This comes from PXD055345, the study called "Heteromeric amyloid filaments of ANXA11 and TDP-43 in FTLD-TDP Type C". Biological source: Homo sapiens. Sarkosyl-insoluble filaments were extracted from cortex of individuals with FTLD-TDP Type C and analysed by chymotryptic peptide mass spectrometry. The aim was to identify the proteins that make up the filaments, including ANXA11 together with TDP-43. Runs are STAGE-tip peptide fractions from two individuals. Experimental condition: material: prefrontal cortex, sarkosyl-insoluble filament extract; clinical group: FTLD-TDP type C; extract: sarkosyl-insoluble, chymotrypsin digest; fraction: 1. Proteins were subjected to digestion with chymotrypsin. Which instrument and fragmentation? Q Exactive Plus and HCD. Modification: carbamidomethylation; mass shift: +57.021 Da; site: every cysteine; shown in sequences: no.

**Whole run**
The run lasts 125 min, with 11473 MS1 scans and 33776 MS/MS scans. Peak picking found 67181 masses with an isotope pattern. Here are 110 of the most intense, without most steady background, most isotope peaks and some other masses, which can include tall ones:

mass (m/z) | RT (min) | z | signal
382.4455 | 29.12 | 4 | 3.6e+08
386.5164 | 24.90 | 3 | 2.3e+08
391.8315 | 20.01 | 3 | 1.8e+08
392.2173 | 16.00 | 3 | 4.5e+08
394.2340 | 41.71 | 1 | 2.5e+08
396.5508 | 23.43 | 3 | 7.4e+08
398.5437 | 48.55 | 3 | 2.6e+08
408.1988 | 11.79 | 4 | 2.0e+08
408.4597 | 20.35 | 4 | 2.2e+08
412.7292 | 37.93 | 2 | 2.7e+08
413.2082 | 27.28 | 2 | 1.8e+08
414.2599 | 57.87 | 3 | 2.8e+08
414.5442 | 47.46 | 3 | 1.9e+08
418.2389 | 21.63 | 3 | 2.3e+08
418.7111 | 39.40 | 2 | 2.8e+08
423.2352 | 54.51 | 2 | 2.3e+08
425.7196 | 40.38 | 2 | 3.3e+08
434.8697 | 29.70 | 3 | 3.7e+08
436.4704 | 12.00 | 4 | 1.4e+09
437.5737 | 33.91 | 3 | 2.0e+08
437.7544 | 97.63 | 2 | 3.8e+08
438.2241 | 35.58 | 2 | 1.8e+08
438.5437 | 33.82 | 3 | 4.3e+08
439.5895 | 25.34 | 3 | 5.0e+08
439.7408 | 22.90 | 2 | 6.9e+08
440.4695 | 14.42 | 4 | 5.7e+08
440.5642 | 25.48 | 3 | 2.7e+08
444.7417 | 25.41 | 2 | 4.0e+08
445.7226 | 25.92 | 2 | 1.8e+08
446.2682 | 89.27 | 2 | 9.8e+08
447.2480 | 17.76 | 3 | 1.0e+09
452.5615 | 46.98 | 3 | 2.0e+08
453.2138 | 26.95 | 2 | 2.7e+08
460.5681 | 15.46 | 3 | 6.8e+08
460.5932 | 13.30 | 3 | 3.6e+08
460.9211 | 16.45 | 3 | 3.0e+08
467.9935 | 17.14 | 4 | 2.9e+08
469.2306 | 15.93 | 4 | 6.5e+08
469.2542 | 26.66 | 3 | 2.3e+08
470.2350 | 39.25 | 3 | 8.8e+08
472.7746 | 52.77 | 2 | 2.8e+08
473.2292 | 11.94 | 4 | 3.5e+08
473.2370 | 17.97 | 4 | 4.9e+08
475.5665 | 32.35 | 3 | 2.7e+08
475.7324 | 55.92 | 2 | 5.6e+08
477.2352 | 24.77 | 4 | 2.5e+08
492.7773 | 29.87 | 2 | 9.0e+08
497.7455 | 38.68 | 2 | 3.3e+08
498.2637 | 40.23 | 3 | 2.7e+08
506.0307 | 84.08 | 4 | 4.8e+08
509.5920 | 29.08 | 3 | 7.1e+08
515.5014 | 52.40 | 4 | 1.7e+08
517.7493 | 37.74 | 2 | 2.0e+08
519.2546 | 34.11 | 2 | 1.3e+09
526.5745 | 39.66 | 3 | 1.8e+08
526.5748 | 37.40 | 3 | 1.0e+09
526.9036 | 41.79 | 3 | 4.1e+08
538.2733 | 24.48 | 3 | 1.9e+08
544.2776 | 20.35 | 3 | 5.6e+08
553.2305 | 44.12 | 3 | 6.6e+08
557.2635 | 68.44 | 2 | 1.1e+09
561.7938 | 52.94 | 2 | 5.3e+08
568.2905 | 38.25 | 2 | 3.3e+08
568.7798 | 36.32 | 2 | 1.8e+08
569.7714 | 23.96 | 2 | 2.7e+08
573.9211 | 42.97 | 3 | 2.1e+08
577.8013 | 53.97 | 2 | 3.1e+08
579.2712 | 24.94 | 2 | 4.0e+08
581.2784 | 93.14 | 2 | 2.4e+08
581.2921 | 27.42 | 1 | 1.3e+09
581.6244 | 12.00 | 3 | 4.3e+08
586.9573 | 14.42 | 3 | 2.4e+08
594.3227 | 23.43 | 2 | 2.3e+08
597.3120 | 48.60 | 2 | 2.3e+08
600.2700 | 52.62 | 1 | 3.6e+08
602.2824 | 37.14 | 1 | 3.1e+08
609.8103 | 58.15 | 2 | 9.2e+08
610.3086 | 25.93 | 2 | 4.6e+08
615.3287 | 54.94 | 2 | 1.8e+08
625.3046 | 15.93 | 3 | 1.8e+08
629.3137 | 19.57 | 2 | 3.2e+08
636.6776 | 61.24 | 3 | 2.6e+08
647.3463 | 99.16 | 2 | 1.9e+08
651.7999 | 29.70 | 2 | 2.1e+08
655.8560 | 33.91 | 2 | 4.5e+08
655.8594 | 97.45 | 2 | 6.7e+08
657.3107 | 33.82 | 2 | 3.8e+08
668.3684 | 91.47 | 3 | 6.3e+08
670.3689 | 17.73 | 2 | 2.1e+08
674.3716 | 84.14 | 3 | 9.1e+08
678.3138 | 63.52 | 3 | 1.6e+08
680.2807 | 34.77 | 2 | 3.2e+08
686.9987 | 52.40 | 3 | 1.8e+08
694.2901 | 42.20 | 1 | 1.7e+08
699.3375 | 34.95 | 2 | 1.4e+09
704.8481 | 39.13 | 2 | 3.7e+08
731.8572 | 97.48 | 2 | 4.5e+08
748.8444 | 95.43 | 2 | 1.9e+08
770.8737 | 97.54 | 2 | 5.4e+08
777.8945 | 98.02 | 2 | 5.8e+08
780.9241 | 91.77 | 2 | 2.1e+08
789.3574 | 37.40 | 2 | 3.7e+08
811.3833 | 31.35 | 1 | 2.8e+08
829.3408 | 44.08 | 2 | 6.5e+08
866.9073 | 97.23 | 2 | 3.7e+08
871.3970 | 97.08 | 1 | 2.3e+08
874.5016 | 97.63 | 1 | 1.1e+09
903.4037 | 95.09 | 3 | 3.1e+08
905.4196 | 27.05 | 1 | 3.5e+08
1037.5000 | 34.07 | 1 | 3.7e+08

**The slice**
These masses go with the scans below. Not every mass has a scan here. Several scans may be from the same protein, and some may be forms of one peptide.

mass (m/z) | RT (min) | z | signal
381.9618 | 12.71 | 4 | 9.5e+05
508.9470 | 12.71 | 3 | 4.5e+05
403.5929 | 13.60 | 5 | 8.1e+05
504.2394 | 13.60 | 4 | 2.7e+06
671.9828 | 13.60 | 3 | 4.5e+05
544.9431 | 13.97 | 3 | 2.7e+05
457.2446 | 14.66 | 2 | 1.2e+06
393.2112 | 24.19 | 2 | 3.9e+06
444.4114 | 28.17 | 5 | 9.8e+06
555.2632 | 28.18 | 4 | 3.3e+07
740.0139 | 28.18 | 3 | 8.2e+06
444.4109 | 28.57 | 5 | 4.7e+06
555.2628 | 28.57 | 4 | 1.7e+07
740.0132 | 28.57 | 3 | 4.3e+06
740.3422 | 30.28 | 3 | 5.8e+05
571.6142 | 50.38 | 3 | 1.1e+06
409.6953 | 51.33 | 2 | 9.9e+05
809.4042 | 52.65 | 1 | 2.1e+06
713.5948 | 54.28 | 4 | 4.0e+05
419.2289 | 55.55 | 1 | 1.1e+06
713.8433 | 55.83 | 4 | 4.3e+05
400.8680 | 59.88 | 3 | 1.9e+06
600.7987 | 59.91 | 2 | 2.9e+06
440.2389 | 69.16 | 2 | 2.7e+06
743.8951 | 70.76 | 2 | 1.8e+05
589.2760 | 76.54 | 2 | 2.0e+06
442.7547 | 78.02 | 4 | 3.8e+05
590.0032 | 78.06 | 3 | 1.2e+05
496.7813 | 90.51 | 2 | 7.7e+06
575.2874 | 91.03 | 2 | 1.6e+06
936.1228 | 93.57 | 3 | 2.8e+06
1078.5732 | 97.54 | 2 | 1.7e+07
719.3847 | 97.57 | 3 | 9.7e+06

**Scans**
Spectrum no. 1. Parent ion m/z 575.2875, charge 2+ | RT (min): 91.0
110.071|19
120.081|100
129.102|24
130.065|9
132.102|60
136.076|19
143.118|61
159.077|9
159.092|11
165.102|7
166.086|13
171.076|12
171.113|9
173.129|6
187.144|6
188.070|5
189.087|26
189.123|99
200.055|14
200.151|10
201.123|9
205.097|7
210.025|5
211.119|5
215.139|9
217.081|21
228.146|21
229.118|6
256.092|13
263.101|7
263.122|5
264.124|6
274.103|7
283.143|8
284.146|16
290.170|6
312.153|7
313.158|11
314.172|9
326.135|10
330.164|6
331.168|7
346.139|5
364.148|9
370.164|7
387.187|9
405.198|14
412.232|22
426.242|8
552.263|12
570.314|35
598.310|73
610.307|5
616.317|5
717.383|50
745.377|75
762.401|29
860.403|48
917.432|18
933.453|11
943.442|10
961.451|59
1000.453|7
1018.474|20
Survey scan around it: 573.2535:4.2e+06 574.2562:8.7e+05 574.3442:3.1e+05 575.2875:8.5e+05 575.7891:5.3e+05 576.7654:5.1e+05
Sequences that fit:
1. RAPSWFDTGL (very high)
Protein: Alpha-crystallin B chain (CRYAB, P02511)
Peaks accounted for: 120.08 -> imm. F, 189.12 -> y2, 745.38 -> b6, 598.31 -> b5, 132.10 -> y1, 961.45 -> b8, 717.38 -> a6, 860.40 -> b7, 570.31 -> a5, 189.09 -> DT-CO internal, 412.23 -> b4, 217.08 -> DT internal, 228.15 -> b2, 1018.47 -> b9, 405.20 -> y4, 256.09 -> DTG-H2O internal, 552.26 -> y5, 159.09 -> imm. W, 933.45 -> a8, 200.15 -> a2, 943.44 -> b8-H2O, 171.11 -> y2-H2O, 387.19 -> y4-H2O, 159.08 -> TG internal, 364.15 -> FDT internal, 263.10 -> FD internal, 274.10 -> DTG internal, 290.17 -> y3, 346.14 -> FDT-H2O internal, 211.12 -> b2-NH3

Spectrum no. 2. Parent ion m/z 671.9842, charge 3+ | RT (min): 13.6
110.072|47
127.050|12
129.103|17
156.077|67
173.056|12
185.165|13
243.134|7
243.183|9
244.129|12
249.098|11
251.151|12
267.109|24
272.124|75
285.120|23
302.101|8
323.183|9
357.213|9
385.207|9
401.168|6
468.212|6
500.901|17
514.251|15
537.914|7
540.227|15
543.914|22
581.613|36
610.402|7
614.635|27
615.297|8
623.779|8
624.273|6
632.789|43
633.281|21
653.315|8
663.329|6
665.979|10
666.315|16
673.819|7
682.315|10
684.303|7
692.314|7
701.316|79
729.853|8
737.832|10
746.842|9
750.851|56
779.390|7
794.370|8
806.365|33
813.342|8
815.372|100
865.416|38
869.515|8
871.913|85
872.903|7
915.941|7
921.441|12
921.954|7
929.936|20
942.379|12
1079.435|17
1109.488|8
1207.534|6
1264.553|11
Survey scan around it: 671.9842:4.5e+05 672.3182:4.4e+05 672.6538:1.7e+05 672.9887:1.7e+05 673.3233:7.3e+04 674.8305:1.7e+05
Sequences that fit:
1. GDVIEVHGKHEERQDEH (very high)
Protein: Alpha-crystallin B chain (CRYAB, P02511)
Peaks accounted for: 815.37 -> y13^2, 871.91 -> y14^2, 701.32 -> y11^2, 272.12 -> b3, 156.08 -> y1, 750.85 -> y12^2, 110.07 -> imm. H, 632.79 -> y10^2, 865.42 -> b15^2, 581.61 -> y14^3, 806.37 -> y13-H2O^2, 614.64 -> y15^3, 267.11 -> y2-H2O, 285.12 -> y2, 929.94 -> b16^2, 666.32 -> precursor-NH3^3, 540.23 -> y8^2, 514.25 -> b5, 244.13 -> a3, 173.06 -> b2, 921.44 -> y15^2, 1264.55 -> y10, 665.98 -> precursor-H2O^3, 357.21 -> a4, 385.21 -> b4, 323.18 -> HGK internal, 813.34 -> y6, 623.78 -> y10-H2O^2, 243.13 -> IE internal, 684.30 -> y5, 692.31 -> y11-H2O^2, 624.27 -> y10-NH3^2, 1207.53 -> y9

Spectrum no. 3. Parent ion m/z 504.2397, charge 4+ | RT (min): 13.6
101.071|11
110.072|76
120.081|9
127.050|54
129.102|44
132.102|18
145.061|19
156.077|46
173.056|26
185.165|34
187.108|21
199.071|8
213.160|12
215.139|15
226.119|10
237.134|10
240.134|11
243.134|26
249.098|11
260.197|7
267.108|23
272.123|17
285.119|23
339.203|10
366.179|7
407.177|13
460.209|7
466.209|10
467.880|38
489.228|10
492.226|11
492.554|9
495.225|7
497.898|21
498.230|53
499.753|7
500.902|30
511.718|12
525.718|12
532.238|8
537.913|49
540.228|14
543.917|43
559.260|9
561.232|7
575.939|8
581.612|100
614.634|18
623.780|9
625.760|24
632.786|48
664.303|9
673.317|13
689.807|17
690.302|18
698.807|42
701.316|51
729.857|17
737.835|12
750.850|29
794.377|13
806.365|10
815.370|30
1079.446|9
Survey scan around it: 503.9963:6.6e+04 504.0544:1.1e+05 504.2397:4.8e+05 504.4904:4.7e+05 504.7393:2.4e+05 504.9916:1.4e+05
Same neutral mass as scan 2, in a different charge state and at about the same time. The peaks in common include that scan's y2, y8^2, y10^2, y11^2, y12^2, y13^2, y14^3 and y15^3.
Sequences that fit:
1. GDVIEVHGKHEERQDEH (very high)
Protein: Alpha-crystallin B chain (CRYAB, P02511)
Peaks accounted for: 581.61 -> y14^3, 110.07 -> imm. H, 701.32 -> y11^2, 632.79 -> y10^2, 156.08 -> y1, 543.92 -> y13^3, 467.88 -> y11^3, 185.17 -> VI-CO internal, 815.37 -> y13^2, 500.90 -> y12^3, 750.85 -> y12^2, 173.06 -> b2, 243.13 -> IE internal, 285.12 -> y2, 267.11 -> y2-H2O, 145.06 -> a2, 614.63 -> y15^3, 272.12 -> b3, 215.14 -> IE-CO internal, 540.23 -> y8^2, 407.18 -> y6^2, 213.16 -> VI internal, 101.07 -> imm. Q, 806.37 -> y13-H2O^2, 237.13 -> VH internal, 623.78 -> y10-H2O^2, 1079.45 -> y8, 366.18 -> EVH internal

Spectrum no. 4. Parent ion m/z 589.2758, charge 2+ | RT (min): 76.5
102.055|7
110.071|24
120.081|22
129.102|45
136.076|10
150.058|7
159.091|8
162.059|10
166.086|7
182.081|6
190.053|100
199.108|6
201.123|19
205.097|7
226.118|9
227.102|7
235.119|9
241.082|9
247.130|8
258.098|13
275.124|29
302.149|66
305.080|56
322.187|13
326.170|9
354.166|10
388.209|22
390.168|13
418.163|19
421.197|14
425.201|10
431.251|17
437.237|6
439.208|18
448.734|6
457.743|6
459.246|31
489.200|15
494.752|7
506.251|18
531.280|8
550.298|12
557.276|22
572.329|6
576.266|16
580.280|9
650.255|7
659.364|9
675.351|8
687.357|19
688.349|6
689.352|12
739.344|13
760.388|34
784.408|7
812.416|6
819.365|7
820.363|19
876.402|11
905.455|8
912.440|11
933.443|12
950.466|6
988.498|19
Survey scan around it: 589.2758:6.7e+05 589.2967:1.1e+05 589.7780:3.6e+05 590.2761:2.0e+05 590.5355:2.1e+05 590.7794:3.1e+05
Sequences that fit:
1. (ac)-M(ox)DIAIHHPW (very high)
Protein: Alpha-crystallin B chain (CRYAB, P02511)
Peaks accounted for: 190.05 -> b1, 302.15 -> y2, 305.08 -> b2, 760.39 -> y6, 459.25 -> AIHH internal, 275.12 -> HH internal, 110.07 -> imm. H, 388.21 -> IHH internal, 557.28 -> precursor-CH4SO^2, 418.16 -> b3, 988.50 -> y8, 439.21 -> y3, 576.27 -> y4, 489.20 -> b4, 421.20 -> y3-H2O, 390.17 -> a3, 739.34 -> b6, 322.19 -> AIH internal, 689.35 -> y5, 876.40 -> b7, 354.17 -> b3-CH4SO, 162.06 -> a1, 425.20 -> b4-CH4SO, 235.12 -> HP internal, 241.08 -> b2-CH4SO, 247.13 -> HH-CO internal, 159.09 -> imm. W, 205.10 -> y1, 494.75 -> y8^2, 437.24 -> y7^2

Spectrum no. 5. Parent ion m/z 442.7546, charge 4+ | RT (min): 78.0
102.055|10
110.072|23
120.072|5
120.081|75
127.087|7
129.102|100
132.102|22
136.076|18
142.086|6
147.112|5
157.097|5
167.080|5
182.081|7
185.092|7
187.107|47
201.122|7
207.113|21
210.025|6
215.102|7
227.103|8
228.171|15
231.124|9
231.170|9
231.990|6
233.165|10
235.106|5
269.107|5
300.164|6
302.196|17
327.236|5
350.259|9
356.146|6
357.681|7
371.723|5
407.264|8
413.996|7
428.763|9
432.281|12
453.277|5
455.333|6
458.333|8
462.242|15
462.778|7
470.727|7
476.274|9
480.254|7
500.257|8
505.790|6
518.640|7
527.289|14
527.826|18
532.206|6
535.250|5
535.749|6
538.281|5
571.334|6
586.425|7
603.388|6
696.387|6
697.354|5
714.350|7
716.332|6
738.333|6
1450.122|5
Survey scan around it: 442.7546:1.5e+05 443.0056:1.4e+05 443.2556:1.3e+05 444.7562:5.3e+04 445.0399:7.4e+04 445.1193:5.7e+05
Sequences that fit:
1. DVKHFSPEELKVKVL (very high)
Protein: Alpha-crystallin B chain (CRYAB, P02511)
Peaks accounted for: 120.08 -> imm. F, 187.11 -> a2, 110.07 -> imm. H, 132.10 -> y1, 527.83 -> y9^2, 462.24 -> b4-H2O, 102.06 -> imm. E, 350.26 -> y6^2, 231.17 -> y2, 458.33 -> y4, 500.26 -> KHFS internal, 714.35 -> b6, 480.25 -> b4, 357.68 -> b6^2, 518.64 -> y13^3, 586.43 -> y5, 470.73 -> b8^2, 414.00 -> y14^4, 215.10 -> b2, 696.39 -> PEELKV internal, 455.33 -> KVKV internal, 356.15 -> PEE internal, 535.75 -> b9^2 isotope, 327.24 -> VKV internal, 535.25 -> b9^2

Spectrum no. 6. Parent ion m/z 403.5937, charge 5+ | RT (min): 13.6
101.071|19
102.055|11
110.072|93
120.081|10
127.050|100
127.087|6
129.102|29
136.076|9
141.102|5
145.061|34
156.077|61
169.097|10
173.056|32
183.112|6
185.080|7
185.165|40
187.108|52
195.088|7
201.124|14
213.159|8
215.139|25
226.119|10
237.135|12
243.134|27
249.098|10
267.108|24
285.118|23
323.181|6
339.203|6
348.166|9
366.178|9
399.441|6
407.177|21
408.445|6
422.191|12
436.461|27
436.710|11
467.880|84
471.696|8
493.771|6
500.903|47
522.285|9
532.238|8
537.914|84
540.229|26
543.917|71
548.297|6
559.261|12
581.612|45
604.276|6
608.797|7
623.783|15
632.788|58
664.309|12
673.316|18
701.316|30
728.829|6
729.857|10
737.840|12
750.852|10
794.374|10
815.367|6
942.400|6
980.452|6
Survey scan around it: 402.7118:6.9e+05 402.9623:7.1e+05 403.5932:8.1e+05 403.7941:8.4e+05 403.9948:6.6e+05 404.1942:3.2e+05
The same neutral mass as scan 2, in a different charge state and at about the same time. Recurring here: that scan's y1, y2, y8^2, y10^2, y11^2, y12^2, y13^2 and y14^3.
Sequences that fit:
1. GDVIEVHGKHEERQDEH (very high)
Protein: Alpha-crystallin B chain (CRYAB, P02511)
Peaks accounted for: 110.07 -> imm. H, 467.88 -> y11^3, 543.92 -> y13^3, 156.08 -> y1, 632.79 -> y10^2, 500.90 -> y12^3, 581.61 -> y14^3, 185.17 -> VI-CO internal, 145.06 -> a2, 173.06 -> b2, 701.32 -> y11^2, 243.13 -> IE internal, 540.23 -> y8^2, 215.14 -> IE-CO internal, 267.11 -> y2-H2O, 285.12 -> y2, 407.18 -> y6^2, 101.07 -> imm. Q, 623.78 -> y10-H2O^2, 237.14 -> VH internal, 422.19 -> y10^3, 102.06 -> imm. E, 750.85 -> y12^2, 366.18 -> EVH internal, 348.17 -> EVH-H2O internal, 471.70 -> y7^2, 213.16 -> VI internal, 195.09 -> HG internal, 604.28 -> y9^2, 323.18 -> HGK internal, 942.40 -> y7, 815.37 -> y13^2

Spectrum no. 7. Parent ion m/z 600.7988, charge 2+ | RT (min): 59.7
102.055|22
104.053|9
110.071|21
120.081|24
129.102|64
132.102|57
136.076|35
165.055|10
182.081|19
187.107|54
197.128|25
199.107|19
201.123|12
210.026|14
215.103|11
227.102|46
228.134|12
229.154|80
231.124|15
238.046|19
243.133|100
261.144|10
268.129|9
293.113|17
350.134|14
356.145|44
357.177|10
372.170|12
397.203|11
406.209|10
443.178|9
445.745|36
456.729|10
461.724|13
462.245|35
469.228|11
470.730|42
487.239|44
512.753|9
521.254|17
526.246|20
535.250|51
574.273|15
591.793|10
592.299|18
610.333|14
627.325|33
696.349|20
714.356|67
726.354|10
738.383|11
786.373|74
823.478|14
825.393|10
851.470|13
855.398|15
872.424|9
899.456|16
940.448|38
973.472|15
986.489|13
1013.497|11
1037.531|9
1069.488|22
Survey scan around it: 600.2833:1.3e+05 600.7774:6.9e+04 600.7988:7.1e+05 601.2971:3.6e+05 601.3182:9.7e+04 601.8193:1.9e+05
Compared with scan 5, the neutral mass is about 567.41 Da lighter. Recurring here: that scan's b2, b6, b8^2, b9^2 and y1.
Sequences that fit:
1. DVKHFSPEEL (very high)
Protein: Alpha-crystallin B chain (CRYAB, P02511) (or a close relative)
Peaks accounted for: 243.13 -> y2-H2O, 714.36 -> b6, 132.10 -> y1, 187.11 -> a2, 535.25 -> b9^2, 227.10 -> PE internal, 356.15 -> PEE internal, 487.24 -> y4, 470.73 -> b8^2, 940.45 -> b8, 462.25 -> b4-H2O, 627.33 -> b5, 120.08 -> imm. F, 1069.49 -> b9, 102.06 -> imm. E, 110.07 -> imm. H, 526.25 -> b9-H2O^2, 696.35 -> b6-H2O, 199.11 -> PE-CO internal, 574.27 -> y5, 461.72 -> b8-H2O^2, 986.49 -> y8, 469.23 -> y4-H2O, 215.10 -> b2, 397.20 -> b7-H2O^2, 406.21 -> b7^2, 261.14 -> y2, 591.79 -> precursor-H2O^2, 443.18 -> SPEE internal

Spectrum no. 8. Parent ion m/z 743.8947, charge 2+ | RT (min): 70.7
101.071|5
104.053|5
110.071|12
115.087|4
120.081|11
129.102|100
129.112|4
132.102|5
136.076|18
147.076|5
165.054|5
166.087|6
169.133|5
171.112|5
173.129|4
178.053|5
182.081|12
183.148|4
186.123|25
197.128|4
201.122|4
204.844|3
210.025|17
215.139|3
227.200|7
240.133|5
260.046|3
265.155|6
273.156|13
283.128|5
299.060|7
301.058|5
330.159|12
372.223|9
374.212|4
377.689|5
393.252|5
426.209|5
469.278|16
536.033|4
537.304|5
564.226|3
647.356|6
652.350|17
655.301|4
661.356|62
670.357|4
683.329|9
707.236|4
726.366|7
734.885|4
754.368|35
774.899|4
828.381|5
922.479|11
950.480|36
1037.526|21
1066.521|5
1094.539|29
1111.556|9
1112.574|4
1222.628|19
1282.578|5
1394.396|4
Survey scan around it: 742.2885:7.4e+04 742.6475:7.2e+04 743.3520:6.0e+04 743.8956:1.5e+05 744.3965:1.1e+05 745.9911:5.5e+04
Sequences that fit:
1. (ac)-MRPQQAPVSGKVF (very high)
Protein: Golgin subfamily A member 7 (GOLGA7, Q7Z5G4)
Peaks accounted for: 661.36 -> b12^2, 950.48 -> b8, 754.37 -> b6, 1094.54 -> b10, 186.12 -> GK internal, 1037.53 -> b9, 1222.63 -> b11, 652.35 -> b12-H2O^2, 469.28 -> PVSGK internal, 273.16 -> SGK internal, 330.16 -> b2, 120.08 -> imm. F, 683.33 -> b5, 372.22 -> VSGK internal, 265.16 -> y2, 166.09 -> y1, 393.25 -> y3, 169.13 -> PV-CO internal, 101.07 -> imm. Q, 377.69 -> b6^2, 104.05 -> imm. M, 426.21 -> b7^2, 537.30 -> y5, 129.11 -> imm. R, 734.89 -> precursor-H2O^2, 197.13 -> PV internal

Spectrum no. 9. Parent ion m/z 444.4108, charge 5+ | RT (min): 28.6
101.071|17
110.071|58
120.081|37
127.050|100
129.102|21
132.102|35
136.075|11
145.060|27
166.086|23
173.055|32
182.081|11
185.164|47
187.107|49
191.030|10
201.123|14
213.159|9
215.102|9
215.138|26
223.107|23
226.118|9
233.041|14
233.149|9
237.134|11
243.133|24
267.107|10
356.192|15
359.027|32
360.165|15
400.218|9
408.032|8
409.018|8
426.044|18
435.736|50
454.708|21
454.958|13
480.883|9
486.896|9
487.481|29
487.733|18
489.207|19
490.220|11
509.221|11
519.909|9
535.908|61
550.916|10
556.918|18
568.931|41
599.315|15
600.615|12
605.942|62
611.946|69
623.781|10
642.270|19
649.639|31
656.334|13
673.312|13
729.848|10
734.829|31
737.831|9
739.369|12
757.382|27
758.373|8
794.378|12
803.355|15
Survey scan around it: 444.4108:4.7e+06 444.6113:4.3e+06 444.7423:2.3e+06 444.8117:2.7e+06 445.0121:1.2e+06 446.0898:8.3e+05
Compared with scan 6, this peptide measures about 204.09 Da heavier. Recurring here: that scan's b2. Shifted by that mass, divided by the ion's charge: scan 6's y1 to 360.17 (y3 here), y2 to 489.21 (y4 here), y6^2 to 509.22 (y8^2 here), y8^2 to 642.27 (y10^2 here), y10^2 to 734.83 (y12^2 here).
Sequences that fit:
1. GDVIEVHGKHEERQDEHGF (very high)
Protein: Alpha-crystallin B chain (CRYAB, P02511)
Peaks accounted for: 611.95 -> y15^3, 535.91 -> y13^3, 110.07 -> imm. H, 568.93 -> y14^3, 120.08 -> imm. F, 173.06 -> b2, 734.83 -> y12^2, 649.64 -> y16^3, 145.06 -> a2, 166.09 -> y1, 223.11 -> y2, 642.27 -> y10^2, 489.21 -> y4, 101.07 -> imm. Q, 803.36 -> y13^2, 360.17 -> y3, 490.22 -> y12^3, 509.22 -> y8^2

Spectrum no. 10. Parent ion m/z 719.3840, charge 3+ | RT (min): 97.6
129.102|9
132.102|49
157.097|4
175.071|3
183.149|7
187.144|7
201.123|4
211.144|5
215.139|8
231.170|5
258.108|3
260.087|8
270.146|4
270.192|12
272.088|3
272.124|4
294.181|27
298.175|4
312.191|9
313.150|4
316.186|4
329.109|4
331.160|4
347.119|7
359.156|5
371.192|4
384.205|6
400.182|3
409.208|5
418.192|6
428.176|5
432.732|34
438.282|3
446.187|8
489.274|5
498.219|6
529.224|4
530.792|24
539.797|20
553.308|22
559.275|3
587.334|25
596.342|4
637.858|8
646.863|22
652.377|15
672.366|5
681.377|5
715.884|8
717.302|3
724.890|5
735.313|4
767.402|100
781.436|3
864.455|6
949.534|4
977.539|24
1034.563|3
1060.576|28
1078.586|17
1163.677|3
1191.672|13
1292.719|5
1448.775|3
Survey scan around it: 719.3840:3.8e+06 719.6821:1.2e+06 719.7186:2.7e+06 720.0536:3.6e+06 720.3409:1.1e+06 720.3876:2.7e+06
Sequences that fit:
1. RIPADVDPLTITSSLSSDGVL (very high)
Protein: Alpha-crystallin B chain (CRYAB, P02511)
Peaks accounted for: 767.40 -> b7, 132.10 -> y1, 432.73 -> b8^2, 1060.58 -> b10-H2O, 294.18 -> PLT-H2O internal, 587.33 -> b11-H2O^2, 530.79 -> b10-H2O^2, 977.54 -> b9, 646.86 -> b12^2, 553.31 -> b5, 539.80 -> b10^2, 1078.59 -> b10, 652.38 -> b6, 1191.67 -> b11, 270.19 -> b2, 312.19 -> PLT internal, 129.10 -> GV-CO internal, 215.14 -> LT internal, 637.86 -> b12-H2O^2, 260.09 -> SDG internal, 347.12 -> SSDG internal, 187.14 -> LT-CO internal, 183.15 -> IP-CO internal, 498.22 -> PADVD internal, 384.21 -> b7^2, 864.46 -> b8, 681.38 -> b13-H2O^2, 489.27 -> b9^2, 231.17 -> y2, 724.89 -> b14-H2O^2, 359.16 -> SDGV internal, 1292.72 -> b12, 211.14 -> IP internal, 272.12 -> DGV internal, 201.12 -> SL internal, 298.18 -> TIT-H2O internal, 157.10 -> GV internal, 316.19 -> TIT internal, 596.34 -> b11^2, 781.44 -> b15-H2O^2, 438.28 -> b4, 559.28 -> y6-H2O, 175.07 -> SS internal, 1163.68 -> a11, 1448.78 -> b14-H2O

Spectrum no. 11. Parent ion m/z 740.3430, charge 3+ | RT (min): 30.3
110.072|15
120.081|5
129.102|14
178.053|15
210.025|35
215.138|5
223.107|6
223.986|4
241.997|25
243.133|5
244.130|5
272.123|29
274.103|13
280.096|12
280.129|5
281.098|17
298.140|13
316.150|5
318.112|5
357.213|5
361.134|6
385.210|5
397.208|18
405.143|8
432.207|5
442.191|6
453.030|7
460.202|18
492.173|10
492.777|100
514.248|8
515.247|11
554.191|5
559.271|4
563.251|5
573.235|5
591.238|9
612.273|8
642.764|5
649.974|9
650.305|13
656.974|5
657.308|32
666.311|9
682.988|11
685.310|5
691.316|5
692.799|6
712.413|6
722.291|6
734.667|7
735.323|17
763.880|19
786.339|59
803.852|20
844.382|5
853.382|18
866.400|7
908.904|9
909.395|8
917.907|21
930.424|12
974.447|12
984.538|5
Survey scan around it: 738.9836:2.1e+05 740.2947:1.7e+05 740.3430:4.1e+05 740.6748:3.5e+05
Against scan 9, the neutral mass is about 0.99 Da heavier. Recurring here: that scan's y2. Shifted by that mass, divided by the ion's charge: scan 9's y10^2 to 642.76, y12^2 to 735.32, y13^2 to 803.85.
Sequences that fit:
1. GDVIEVHGKHEERQ(deam)DEHGF (moderate)
Protein: Alpha-crystallin B chain (CRYAB, P02511), if the peptide is right
Peaks accounted for: 657.31 -> b12-NH3^2, 272.12 -> b3, 917.91 -> y15^2, 803.85 -> y13^2, 853.38 -> y14^2, 735.32 -> y12^2, 110.07 -> imm. H, 930.42 -> b16^2, 974.45 -> y16^2, 682.99 -> y17^3, 908.90 -> y15-H2O^2, 909.40 -> y15-NH3^2, 514.25 -> b5, 734.67 -> precursor-NH3^3, 223.11 -> y2, 844.38 -> y14-H2O^2, 120.08 -> imm. F, 385.21 -> b4, 244.13 -> a3, 357.21 -> a4, 642.76 -> y10^2

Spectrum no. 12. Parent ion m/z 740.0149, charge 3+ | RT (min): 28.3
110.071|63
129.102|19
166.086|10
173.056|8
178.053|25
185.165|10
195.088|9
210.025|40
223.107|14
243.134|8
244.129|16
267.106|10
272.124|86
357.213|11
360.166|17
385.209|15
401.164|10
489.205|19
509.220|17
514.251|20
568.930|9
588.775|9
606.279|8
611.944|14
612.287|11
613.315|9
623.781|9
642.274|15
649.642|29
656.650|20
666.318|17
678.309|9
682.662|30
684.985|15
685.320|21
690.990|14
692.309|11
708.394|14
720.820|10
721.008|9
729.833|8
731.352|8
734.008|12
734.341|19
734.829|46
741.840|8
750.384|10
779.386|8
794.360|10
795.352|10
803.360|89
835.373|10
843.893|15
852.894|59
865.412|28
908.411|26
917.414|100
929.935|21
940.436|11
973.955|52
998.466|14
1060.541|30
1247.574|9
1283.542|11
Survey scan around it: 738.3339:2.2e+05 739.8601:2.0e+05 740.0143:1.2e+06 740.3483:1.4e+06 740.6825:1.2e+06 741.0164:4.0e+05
Same neutral mass as scan 9, in a different charge state and at about the same time. Shared peaks include scan 9's y2, y3, y4, y8^2, y10^2, y12^2, y13^2 and y16^3.
Sequences that fit:
1. GDVIEVHGKHEERQDEHGF (very high)
Protein: Alpha-crystallin B chain (CRYAB, P02511)
Peaks accounted for: 917.41 -> y15^2, 803.36 -> y13^2, 272.12 -> b3, 110.07 -> imm. H, 852.89 -> y14^2, 973.96 -> y16^2, 734.83 -> y12^2, 682.66 -> y17^3, 649.64 -> y16^3, 865.41 -> b15^2, 908.41 -> y15-H2O^2, 929.94 -> b16^2, 514.25 -> b5, 734.34 -> precursor-NH3^3, 489.21 -> y4, 509.22 -> y8^2, 360.17 -> y3, 244.13 -> a3, 385.21 -> b4, 843.89 -> y14-H2O^2, 642.27 -> y10^2, 223.11 -> y2, 998.47 -> b17^2, 734.01 -> precursor-H2O^3, 1283.54 -> y10, 357.21 -> a4, 750.38 -> b7, 166.09 -> y1, 267.11 -> HE internal, 794.36 -> y13-H2O^2, 721.01 -> y18^3, 195.09 -> HG internal, 613.32 -> b6, 173.06 -> b2, 243.13 -> IE internal

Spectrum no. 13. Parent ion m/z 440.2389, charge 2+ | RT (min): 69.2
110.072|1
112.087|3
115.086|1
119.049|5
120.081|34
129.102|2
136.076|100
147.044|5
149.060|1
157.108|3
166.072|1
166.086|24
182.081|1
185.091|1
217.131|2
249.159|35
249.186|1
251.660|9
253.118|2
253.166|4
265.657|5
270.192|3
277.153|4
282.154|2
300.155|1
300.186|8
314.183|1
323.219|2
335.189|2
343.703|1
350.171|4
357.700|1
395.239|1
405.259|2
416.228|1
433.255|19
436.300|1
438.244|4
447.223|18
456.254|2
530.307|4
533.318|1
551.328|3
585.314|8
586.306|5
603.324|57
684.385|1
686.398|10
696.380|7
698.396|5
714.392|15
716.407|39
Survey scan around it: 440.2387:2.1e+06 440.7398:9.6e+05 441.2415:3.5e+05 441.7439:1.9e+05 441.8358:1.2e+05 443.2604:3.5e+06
Sequences that fit:
1. YLRPPSF (very high)
Protein: Alpha-crystallin B chain (CRYAB, P02511)
Peaks accounted for: 136.08 -> imm. Y, 603.32 -> y5, 716.41 -> y6, 249.16 -> a2, 120.08 -> imm. F, 166.09 -> y1, 433.26 -> b3, 447.22 -> y4, 714.39 -> b6, 686.40 -> a6, 585.31 -> y5-H2O, 696.38 -> b6-H2O, 265.66 -> b4^2, 698.40 -> y6-H2O, 530.31 -> b4, 350.17 -> y3, 277.15 -> b2, 438.24 -> RPPS internal, 112.09 -> imm. R-NH3, 270.19 -> LR internal, 405.26 -> a3, 253.12 -> y2, 357.70 -> b6^2, 314.18 -> b5^2, 185.09 -> PS internal, 416.23 -> b3-NH3

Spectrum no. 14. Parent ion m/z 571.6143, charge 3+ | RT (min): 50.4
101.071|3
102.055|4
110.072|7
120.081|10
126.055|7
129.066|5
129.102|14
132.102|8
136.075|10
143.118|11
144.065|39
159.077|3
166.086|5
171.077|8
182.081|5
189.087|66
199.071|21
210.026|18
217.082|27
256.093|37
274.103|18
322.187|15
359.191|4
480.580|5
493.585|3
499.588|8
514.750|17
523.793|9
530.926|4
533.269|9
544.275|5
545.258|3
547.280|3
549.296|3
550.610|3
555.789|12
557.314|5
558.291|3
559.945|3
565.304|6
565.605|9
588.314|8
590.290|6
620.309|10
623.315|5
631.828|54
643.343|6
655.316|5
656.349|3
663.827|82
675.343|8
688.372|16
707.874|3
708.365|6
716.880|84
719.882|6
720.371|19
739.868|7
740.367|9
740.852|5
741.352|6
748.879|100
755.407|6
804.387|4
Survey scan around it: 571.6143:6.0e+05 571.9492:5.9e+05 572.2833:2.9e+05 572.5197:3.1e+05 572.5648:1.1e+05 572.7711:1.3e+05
Sequences that fit:
1. DTGLSEM(ox)RLEKDRF (very high)
Protein: Alpha-crystallin B chain (CRYAB, P02511)
Peaks accounted for: 748.88 -> y12^2, 716.88 -> y12-CH4SO^2, 663.83 -> y10^2, 189.09 -> a2, 631.83 -> y10-CH4SO^2, 256.09 -> b3-H2O, 217.08 -> b2, 199.07 -> b2-H2O, 720.37 -> y11^2, 274.10 -> b3, 688.37 -> y11-CH4SO^2, 322.19 -> y2, 555.79 -> y8^2, 620.31 -> y9^2, 120.08 -> imm. F, 740.37 -> y12-NH3^2, 533.27 -> y13^3, 523.79 -> y8-CH4SO^2, 565.61 -> precursor-H2O^3, 499.59 -> y12^3, 588.31 -> y9-CH4SO^2, 739.87 -> y12-H2O^2, 565.30 -> y4, 480.58 -> y11^3, 655.32 -> y10-NH3^2, 166.09 -> y1, 102.06 -> imm. E, 359.19 -> TGLS internal, 547.28 -> y8-NH3^2, 159.08 -> TG internal

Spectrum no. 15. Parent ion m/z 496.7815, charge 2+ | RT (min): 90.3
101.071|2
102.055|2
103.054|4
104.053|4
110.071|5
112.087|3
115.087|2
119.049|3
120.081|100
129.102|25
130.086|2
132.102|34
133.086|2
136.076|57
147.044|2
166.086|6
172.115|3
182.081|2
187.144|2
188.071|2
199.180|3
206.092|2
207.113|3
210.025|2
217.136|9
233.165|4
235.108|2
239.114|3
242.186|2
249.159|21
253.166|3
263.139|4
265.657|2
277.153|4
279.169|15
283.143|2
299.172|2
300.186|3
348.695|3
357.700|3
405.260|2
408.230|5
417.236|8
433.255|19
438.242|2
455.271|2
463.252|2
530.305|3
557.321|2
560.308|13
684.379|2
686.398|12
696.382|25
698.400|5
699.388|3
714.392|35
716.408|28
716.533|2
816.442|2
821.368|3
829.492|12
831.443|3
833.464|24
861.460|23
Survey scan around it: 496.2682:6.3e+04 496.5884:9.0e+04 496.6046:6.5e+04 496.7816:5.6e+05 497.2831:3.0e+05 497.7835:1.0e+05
Against scan 13, the neutral mass is about 113.09 Da heavier. Shared peaks include scan 13's b2, b3, b4, b4^2, b6 and b6^2. Moved by the same mass: that scan's y1 to 279.17 (y2 here), y3 to 463.25 (y4 here), y4 to 560.31 (y5 here), y5 to 716.41 (y6 here), y6 to 829.49 (y7 here).
Sequences that fit:
1. YLRPPSFL (very high)
Protein: Alpha-crystallin B chain (CRYAB, P02511)
Peaks accounted for: 120.08 -> imm. F, 136.08 -> imm. Y, 714.39 -> b6, 132.10 -> y1, 716.41 -> y6, 696.38 -> b6-H2O, 833.46 -> a7, 861.46 -> b7, 249.16 -> a2, 433.26 -> b3, 279.17 -> y2, 560.31 -> y5, 829.49 -> y7, 686.40 -> a6, 698.40 -> y6-H2O, 277.15 -> b2, 357.70 -> b6^2, 530.31 -> b4, 112.09 -> imm. R-NH3, 207.11 -> SF-CO internal, 348.70 -> b6-H2O^2, 405.26 -> a3, 265.66 -> b4^2, 463.25 -> y4, 235.11 -> SF internal, 438.24 -> RPPS internal

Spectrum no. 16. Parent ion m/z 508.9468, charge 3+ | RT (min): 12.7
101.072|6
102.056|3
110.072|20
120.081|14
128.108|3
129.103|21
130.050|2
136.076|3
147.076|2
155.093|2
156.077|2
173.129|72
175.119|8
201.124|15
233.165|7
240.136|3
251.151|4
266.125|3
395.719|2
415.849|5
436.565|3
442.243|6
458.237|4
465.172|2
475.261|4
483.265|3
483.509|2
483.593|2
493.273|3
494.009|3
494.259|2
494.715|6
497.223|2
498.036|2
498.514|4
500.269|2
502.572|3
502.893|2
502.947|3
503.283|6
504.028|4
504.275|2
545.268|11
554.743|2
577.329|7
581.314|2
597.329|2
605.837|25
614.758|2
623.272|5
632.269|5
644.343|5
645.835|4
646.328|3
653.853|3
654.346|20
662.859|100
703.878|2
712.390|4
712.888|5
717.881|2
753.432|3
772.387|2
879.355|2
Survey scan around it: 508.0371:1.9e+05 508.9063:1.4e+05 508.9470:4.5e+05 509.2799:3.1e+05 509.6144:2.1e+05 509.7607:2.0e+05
Sequences that fit:
1. TVNGPRKQVSGPER (very high)
Protein: Alpha-crystallin B chain (CRYAB, P02511)
Peaks accounted for: 662.86 -> y12^2, 173.13 -> a2, 605.84 -> y11^2, 654.35 -> y12-NH3^2, 201.12 -> b2, 545.27 -> y5, 175.12 -> y1, 577.33 -> y10^2, 442.24 -> y12^3, 101.07 -> imm. Q, 644.34 -> y6, 712.89 -> y13^2 isotope, 475.26 -> y13^3, 712.39 -> y13^2, 458.24 -> y4, 102.06 -> imm. E, 502.95 -> precursor-H2O^3, 653.85 -> y12-H2O^2, 753.43 -> b7, 597.33 -> y11-NH3^2, 703.88 -> y13-NH3^2

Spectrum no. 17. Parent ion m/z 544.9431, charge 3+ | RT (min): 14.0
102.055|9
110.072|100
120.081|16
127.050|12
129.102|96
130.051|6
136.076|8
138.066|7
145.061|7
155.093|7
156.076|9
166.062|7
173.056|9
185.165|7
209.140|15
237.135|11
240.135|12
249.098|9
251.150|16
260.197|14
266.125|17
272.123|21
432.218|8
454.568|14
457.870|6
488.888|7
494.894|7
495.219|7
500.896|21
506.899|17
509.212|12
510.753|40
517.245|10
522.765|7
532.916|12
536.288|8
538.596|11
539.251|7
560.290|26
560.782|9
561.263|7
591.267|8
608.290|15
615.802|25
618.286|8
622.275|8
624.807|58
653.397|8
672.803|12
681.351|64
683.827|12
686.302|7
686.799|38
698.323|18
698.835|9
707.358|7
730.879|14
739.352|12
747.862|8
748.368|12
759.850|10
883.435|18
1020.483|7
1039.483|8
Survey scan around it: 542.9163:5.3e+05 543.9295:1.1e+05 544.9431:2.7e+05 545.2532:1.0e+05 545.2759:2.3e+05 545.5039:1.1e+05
Relative to scan 3, the neutral mass is about 381.12 Da lighter. Shared peaks include that scan's b2 and b3. Moved by the same mass, divided by the ion's charge: that scan's y8 to 698.32 (y5 here), y11^2 to 510.75 (y8^2 here), y12^2 to 560.29 (y9^2 here), y13^2 to 624.81 (y10^2 here), y14^3 to 454.57 (y11^3 here).
Sequences that fit:
1. GDVIEVHGKHEERQ (very high)
Protein: Alpha-crystallin B chain (CRYAB, P02511)
Peaks accounted for: 110.07 -> imm. H, 681.35 -> y11^2, 624.81 -> y10^2, 510.75 -> y8^2, 560.29 -> y9^2, 615.80 -> y10-H2O^2, 272.12 -> b3, 883.44 -> y7, 698.32 -> y5, 209.14 -> VH-CO internal, 730.88 -> y12^2, 454.57 -> y11^3, 237.14 -> VH internal, 102.06 -> imm. E, 173.06 -> b2, 432.22 -> y3, 1020.48 -> y8, 561.26 -> y4, 145.06 -> a2, 130.05 -> y1-NH3

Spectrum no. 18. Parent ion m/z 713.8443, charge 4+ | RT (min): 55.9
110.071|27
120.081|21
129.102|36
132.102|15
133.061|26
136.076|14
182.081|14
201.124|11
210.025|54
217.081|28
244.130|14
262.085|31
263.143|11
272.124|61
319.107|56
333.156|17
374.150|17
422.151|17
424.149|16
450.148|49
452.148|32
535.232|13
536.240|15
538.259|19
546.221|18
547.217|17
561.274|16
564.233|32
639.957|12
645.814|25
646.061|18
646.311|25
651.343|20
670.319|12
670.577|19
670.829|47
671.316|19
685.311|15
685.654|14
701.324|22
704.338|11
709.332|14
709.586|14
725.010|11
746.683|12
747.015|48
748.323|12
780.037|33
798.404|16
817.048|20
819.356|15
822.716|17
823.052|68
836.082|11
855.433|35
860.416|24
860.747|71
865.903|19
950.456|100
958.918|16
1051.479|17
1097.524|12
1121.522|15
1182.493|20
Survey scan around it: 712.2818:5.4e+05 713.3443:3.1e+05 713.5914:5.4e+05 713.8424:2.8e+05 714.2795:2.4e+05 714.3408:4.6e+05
Sequences that fit:
1. GDVIEVHGKHEERQDEHGFISREF selected as M+2 (low)
2. GDVIEVHGKHEERQ(deam)DEHGFISREF selected as M+1 (low)
Protein: Alpha-crystallin B chain (CRYAB, P02511)
Peaks accounted for under the best match: 860.75 -> y21^3 isotope, 823.05 -> y20^3 isotope, 272.12 -> b3, 747.02 -> y18^3 isotope, 855.43 -> y7, 110.07 -> imm. H, 860.42 -> y21^3, 120.08 -> imm. F, 651.34 -> y5, 538.26 -> y4, 822.72 -> y20^3, 561.27 -> y9^2, 798.40 -> y6, 1121.52 -> y9, 244.13 -> a3, 746.68 -> y18^3

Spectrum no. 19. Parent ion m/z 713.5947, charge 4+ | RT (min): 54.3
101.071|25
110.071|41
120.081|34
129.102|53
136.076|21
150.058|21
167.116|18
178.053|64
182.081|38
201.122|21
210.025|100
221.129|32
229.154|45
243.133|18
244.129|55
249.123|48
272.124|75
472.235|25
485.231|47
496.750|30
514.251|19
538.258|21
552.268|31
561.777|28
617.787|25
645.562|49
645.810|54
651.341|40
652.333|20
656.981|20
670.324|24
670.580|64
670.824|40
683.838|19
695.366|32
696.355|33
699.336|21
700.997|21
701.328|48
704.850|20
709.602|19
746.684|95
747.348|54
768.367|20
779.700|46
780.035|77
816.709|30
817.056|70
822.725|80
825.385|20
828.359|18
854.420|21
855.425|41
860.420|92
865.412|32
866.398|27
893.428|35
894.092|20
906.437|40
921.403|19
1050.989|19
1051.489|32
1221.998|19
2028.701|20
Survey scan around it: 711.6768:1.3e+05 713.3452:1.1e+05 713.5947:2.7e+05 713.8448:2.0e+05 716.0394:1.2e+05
Sequences that fit:
1. GDVIEVHGKHEERQDEHGFISREF selected as M+1 (very high)
Protein: Alpha-crystallin B chain (CRYAB, P02511)
Peaks accounted for: 746.68 -> y18^3, 860.42 -> y21^3, 822.73 -> y20^3, 780.04 -> y19^3 isotope, 272.12 -> b3, 244.13 -> a3, 645.81 -> y21^4 isotope, 645.56 -> y21^4, 701.33 -> y17^3 isotope, 779.70 -> y19^3, 110.07 -> imm. H, 855.43 -> y7, 651.34 -> y5, 893.43 -> y22^3, 120.08 -> imm. F, 865.41 -> b15^2, 1051.49 -> y17^2 isotope, 552.27 -> y9-H2O^2, 496.75 -> y8^2, 101.07 -> imm. Q, 701.00 -> y17^3, 538.26 -> y4, 825.39 -> y13^2, 514.25 -> b5, 1050.99 -> y17^2

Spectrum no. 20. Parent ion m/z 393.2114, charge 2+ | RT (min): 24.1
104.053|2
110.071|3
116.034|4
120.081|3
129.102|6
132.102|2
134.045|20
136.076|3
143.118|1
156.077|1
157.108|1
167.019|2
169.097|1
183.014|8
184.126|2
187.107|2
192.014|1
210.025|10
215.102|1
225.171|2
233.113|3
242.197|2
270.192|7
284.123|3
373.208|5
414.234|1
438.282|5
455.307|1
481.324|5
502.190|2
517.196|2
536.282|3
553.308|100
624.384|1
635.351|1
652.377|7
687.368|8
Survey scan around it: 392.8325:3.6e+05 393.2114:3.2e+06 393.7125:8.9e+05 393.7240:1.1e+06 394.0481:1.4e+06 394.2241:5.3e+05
Compared with scan 10, this peptide measures about 1370.72 Da lighter. Recurring here: scan 10's b2, b4, b5 and b6.
Sequences that fit:
1. RIPADVD (very high)
Protein: Alpha-crystallin B chain (CRYAB, P02511)
Peaks accounted for: 553.31 -> b5, 134.05 -> y1, 270.19 -> b2, 652.38 -> b6, 438.28 -> b4, 116.03 -> y1-H2O, 284.12 -> PAD internal, 233.11 -> y2, 536.28 -> b5-NH3, 242.20 -> a2, 169.10 -> PA internal, 624.38 -> a6, 215.10 -> y2-H2O, 635.35 -> b6-NH3

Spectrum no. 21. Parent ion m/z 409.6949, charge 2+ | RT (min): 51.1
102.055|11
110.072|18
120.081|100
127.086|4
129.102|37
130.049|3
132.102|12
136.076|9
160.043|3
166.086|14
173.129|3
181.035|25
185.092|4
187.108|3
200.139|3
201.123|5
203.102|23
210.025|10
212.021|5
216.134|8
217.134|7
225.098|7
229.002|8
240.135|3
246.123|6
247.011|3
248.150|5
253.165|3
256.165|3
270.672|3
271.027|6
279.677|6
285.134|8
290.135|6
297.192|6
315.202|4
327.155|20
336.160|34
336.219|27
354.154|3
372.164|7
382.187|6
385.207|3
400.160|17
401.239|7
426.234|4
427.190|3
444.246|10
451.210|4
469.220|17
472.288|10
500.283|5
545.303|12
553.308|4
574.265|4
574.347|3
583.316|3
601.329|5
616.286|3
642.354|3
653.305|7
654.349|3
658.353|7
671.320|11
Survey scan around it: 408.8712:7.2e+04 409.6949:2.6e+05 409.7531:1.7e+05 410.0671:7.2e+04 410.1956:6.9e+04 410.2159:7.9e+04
Sequences that fit:
1. FPFHSPS (very high)
Protein: Alpha-crystallin B chain (CRYAB, P02511)
Peaks accounted for: 120.08 -> imm. F, 336.16 -> y6^2, 203.10 -> y2, 327.16 -> y6-H2O^2, 110.07 -> imm. H, 469.22 -> PFHS internal, 671.32 -> y6, 653.31 -> y6-H2O, 372.16 -> FHS internal, 217.13 -> a2, 290.14 -> y3, 382.19 -> PFH internal, 185.09 -> y2-H2O, 574.27 -> y5, 354.15 -> FHS-H2O internal, 427.19 -> y4, 616.29 -> b5

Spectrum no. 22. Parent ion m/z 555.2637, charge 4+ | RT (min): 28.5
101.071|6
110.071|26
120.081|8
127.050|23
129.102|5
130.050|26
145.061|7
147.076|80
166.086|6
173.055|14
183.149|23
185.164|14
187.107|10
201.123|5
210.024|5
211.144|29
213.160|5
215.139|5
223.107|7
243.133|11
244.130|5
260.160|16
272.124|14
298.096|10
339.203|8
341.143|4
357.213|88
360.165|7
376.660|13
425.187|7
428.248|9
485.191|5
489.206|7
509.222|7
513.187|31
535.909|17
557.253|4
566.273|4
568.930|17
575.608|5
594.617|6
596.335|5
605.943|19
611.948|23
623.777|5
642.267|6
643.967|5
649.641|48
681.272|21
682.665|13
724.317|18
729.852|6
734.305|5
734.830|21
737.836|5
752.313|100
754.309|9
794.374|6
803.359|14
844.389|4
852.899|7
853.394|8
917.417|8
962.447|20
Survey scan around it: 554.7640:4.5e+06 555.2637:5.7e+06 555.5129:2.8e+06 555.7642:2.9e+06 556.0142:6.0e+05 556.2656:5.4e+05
The same neutral mass as scan 12, at another charge and at about the same time. The peaks in common include that scan's y8^2, y10^2, y12^2, y13^2, y14^2, y15^2, y16^3 and y17^3.
Sequences that fit:
1. GDVIEVHGKHEERQDEHGF (very high)
Protein: Alpha-crystallin B chain (CRYAB, P02511)
Peaks accounted for: 649.64 -> y16^3, 110.07 -> imm. H, 611.95 -> y15^3, 734.83 -> y12^2, 568.93 -> y14^3, 535.91 -> y13^3, 173.06 -> b2, 803.36 -> y13^2, 272.12 -> b3, 682.67 -> y17^3, 853.39 -> y14^2 isotope, 120.08 -> imm. F, 917.42 -> y15^2, 223.11 -> y2, 489.21 -> y4, 360.17 -> y3, 145.06 -> a2, 852.90 -> y14^2, 509.22 -> y8^2, 642.27 -> y10^2, 166.09 -> y1, 101.07 -> imm. Q, 244.13 -> a3, 844.39 -> y14-NH3^2
Probable co-eluting peptide: HCSGAPAAPLQ, 2+, precursor 554.76. Ions: 147.08 -> y1, 260.16 -> y2, 298.10 -> b2, 357.21 -> y3, 428.25 -> y4, 513.19 -> b5, 596.34 -> y6, 681.27 -> b7, 752.31 -> b8, 962.45 -> b10

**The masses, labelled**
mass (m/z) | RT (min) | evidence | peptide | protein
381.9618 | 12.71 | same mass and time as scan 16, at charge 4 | TVNGPRKQVSGPER | CRYAB
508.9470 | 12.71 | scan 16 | TVNGPRKQVSGPER | CRYAB
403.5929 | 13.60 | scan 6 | GDVIEVHGKHEERQDEH | CRYAB
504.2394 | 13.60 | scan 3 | GDVIEVHGKHEERQDEH | CRYAB
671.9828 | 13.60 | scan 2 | GDVIEVHGKHEERQDEH | CRYAB
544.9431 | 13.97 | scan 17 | GDVIEVHGKHEERQ | CRYAB
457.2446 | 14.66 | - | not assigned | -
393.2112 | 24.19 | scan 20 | RIPADVD | CRYAB
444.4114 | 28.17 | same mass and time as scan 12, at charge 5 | GDVIEVHGKHEERQDEHGF | CRYAB
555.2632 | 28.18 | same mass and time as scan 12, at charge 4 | GDVIEVHGKHEERQDEHGF | CRYAB
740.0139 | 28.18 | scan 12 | GDVIEVHGKHEERQDEHGF | CRYAB
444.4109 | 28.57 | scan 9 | GDVIEVHGKHEERQDEHGF | CRYAB
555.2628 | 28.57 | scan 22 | GDVIEVHGKHEERQDEHGF | CRYAB
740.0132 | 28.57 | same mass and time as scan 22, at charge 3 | GDVIEVHGKHEERQDEHGF | CRYAB
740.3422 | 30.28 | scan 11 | GDVIEVHGKHEERQ(deam)DEHGF (uncertain) | CRYAB, if the peptide is right
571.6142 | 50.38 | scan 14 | DTGLSEM(ox)RLEKDRF | CRYAB
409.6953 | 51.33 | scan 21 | FPFHSPS | CRYAB
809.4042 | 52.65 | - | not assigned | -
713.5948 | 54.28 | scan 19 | GDVIEVHGKHEERQDEHGFISREF selected as M+1 | CRYAB
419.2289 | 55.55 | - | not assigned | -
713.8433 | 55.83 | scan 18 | GDVIEVHGKHEERQDEHGFISREF selected as M+2 (uncertain) | CRYAB
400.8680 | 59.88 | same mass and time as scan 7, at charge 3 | DVKHFSPEEL | CRYAB (or a close relative)
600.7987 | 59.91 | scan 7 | DVKHFSPEEL | CRYAB (or a close relative)
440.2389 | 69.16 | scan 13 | YLRPPSF | CRYAB
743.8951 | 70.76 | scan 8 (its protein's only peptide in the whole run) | (ac)-MRPQQAPVSGKVF | GOLGA7 (rests on one peptide)
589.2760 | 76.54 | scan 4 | (ac)-M(ox)DIAIHHPW | CRYAB
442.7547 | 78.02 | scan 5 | DVKHFSPEELKVKVL | CRYAB
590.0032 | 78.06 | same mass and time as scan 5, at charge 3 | DVKHFSPEELKVKVL | CRYAB
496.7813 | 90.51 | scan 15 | YLRPPSFL | CRYAB
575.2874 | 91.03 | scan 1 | RAPSWFDTGL | CRYAB
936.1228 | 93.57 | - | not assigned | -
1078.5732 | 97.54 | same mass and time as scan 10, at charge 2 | RIPADVDPLTITSSLSSDGVL | CRYAB
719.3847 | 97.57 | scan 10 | RIPADVDPLTITSSLSSDGVL | CRYAB

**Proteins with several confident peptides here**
- Scans 1, 2, 3, 4, 5, 6, 7, 9, 10, 12, 13, 14, 15, 16, 17, 18, 19, 20, 21 and 22: 15 peptides of Alpha-crystallin B chain (CRYAB, P02511). These scans cover residues 1-9, 15-21, 48-75, 80-118 and 123-157 of its 175 residues. 1 of the peptides could also come from a close relative. Scan 11 may belong here too.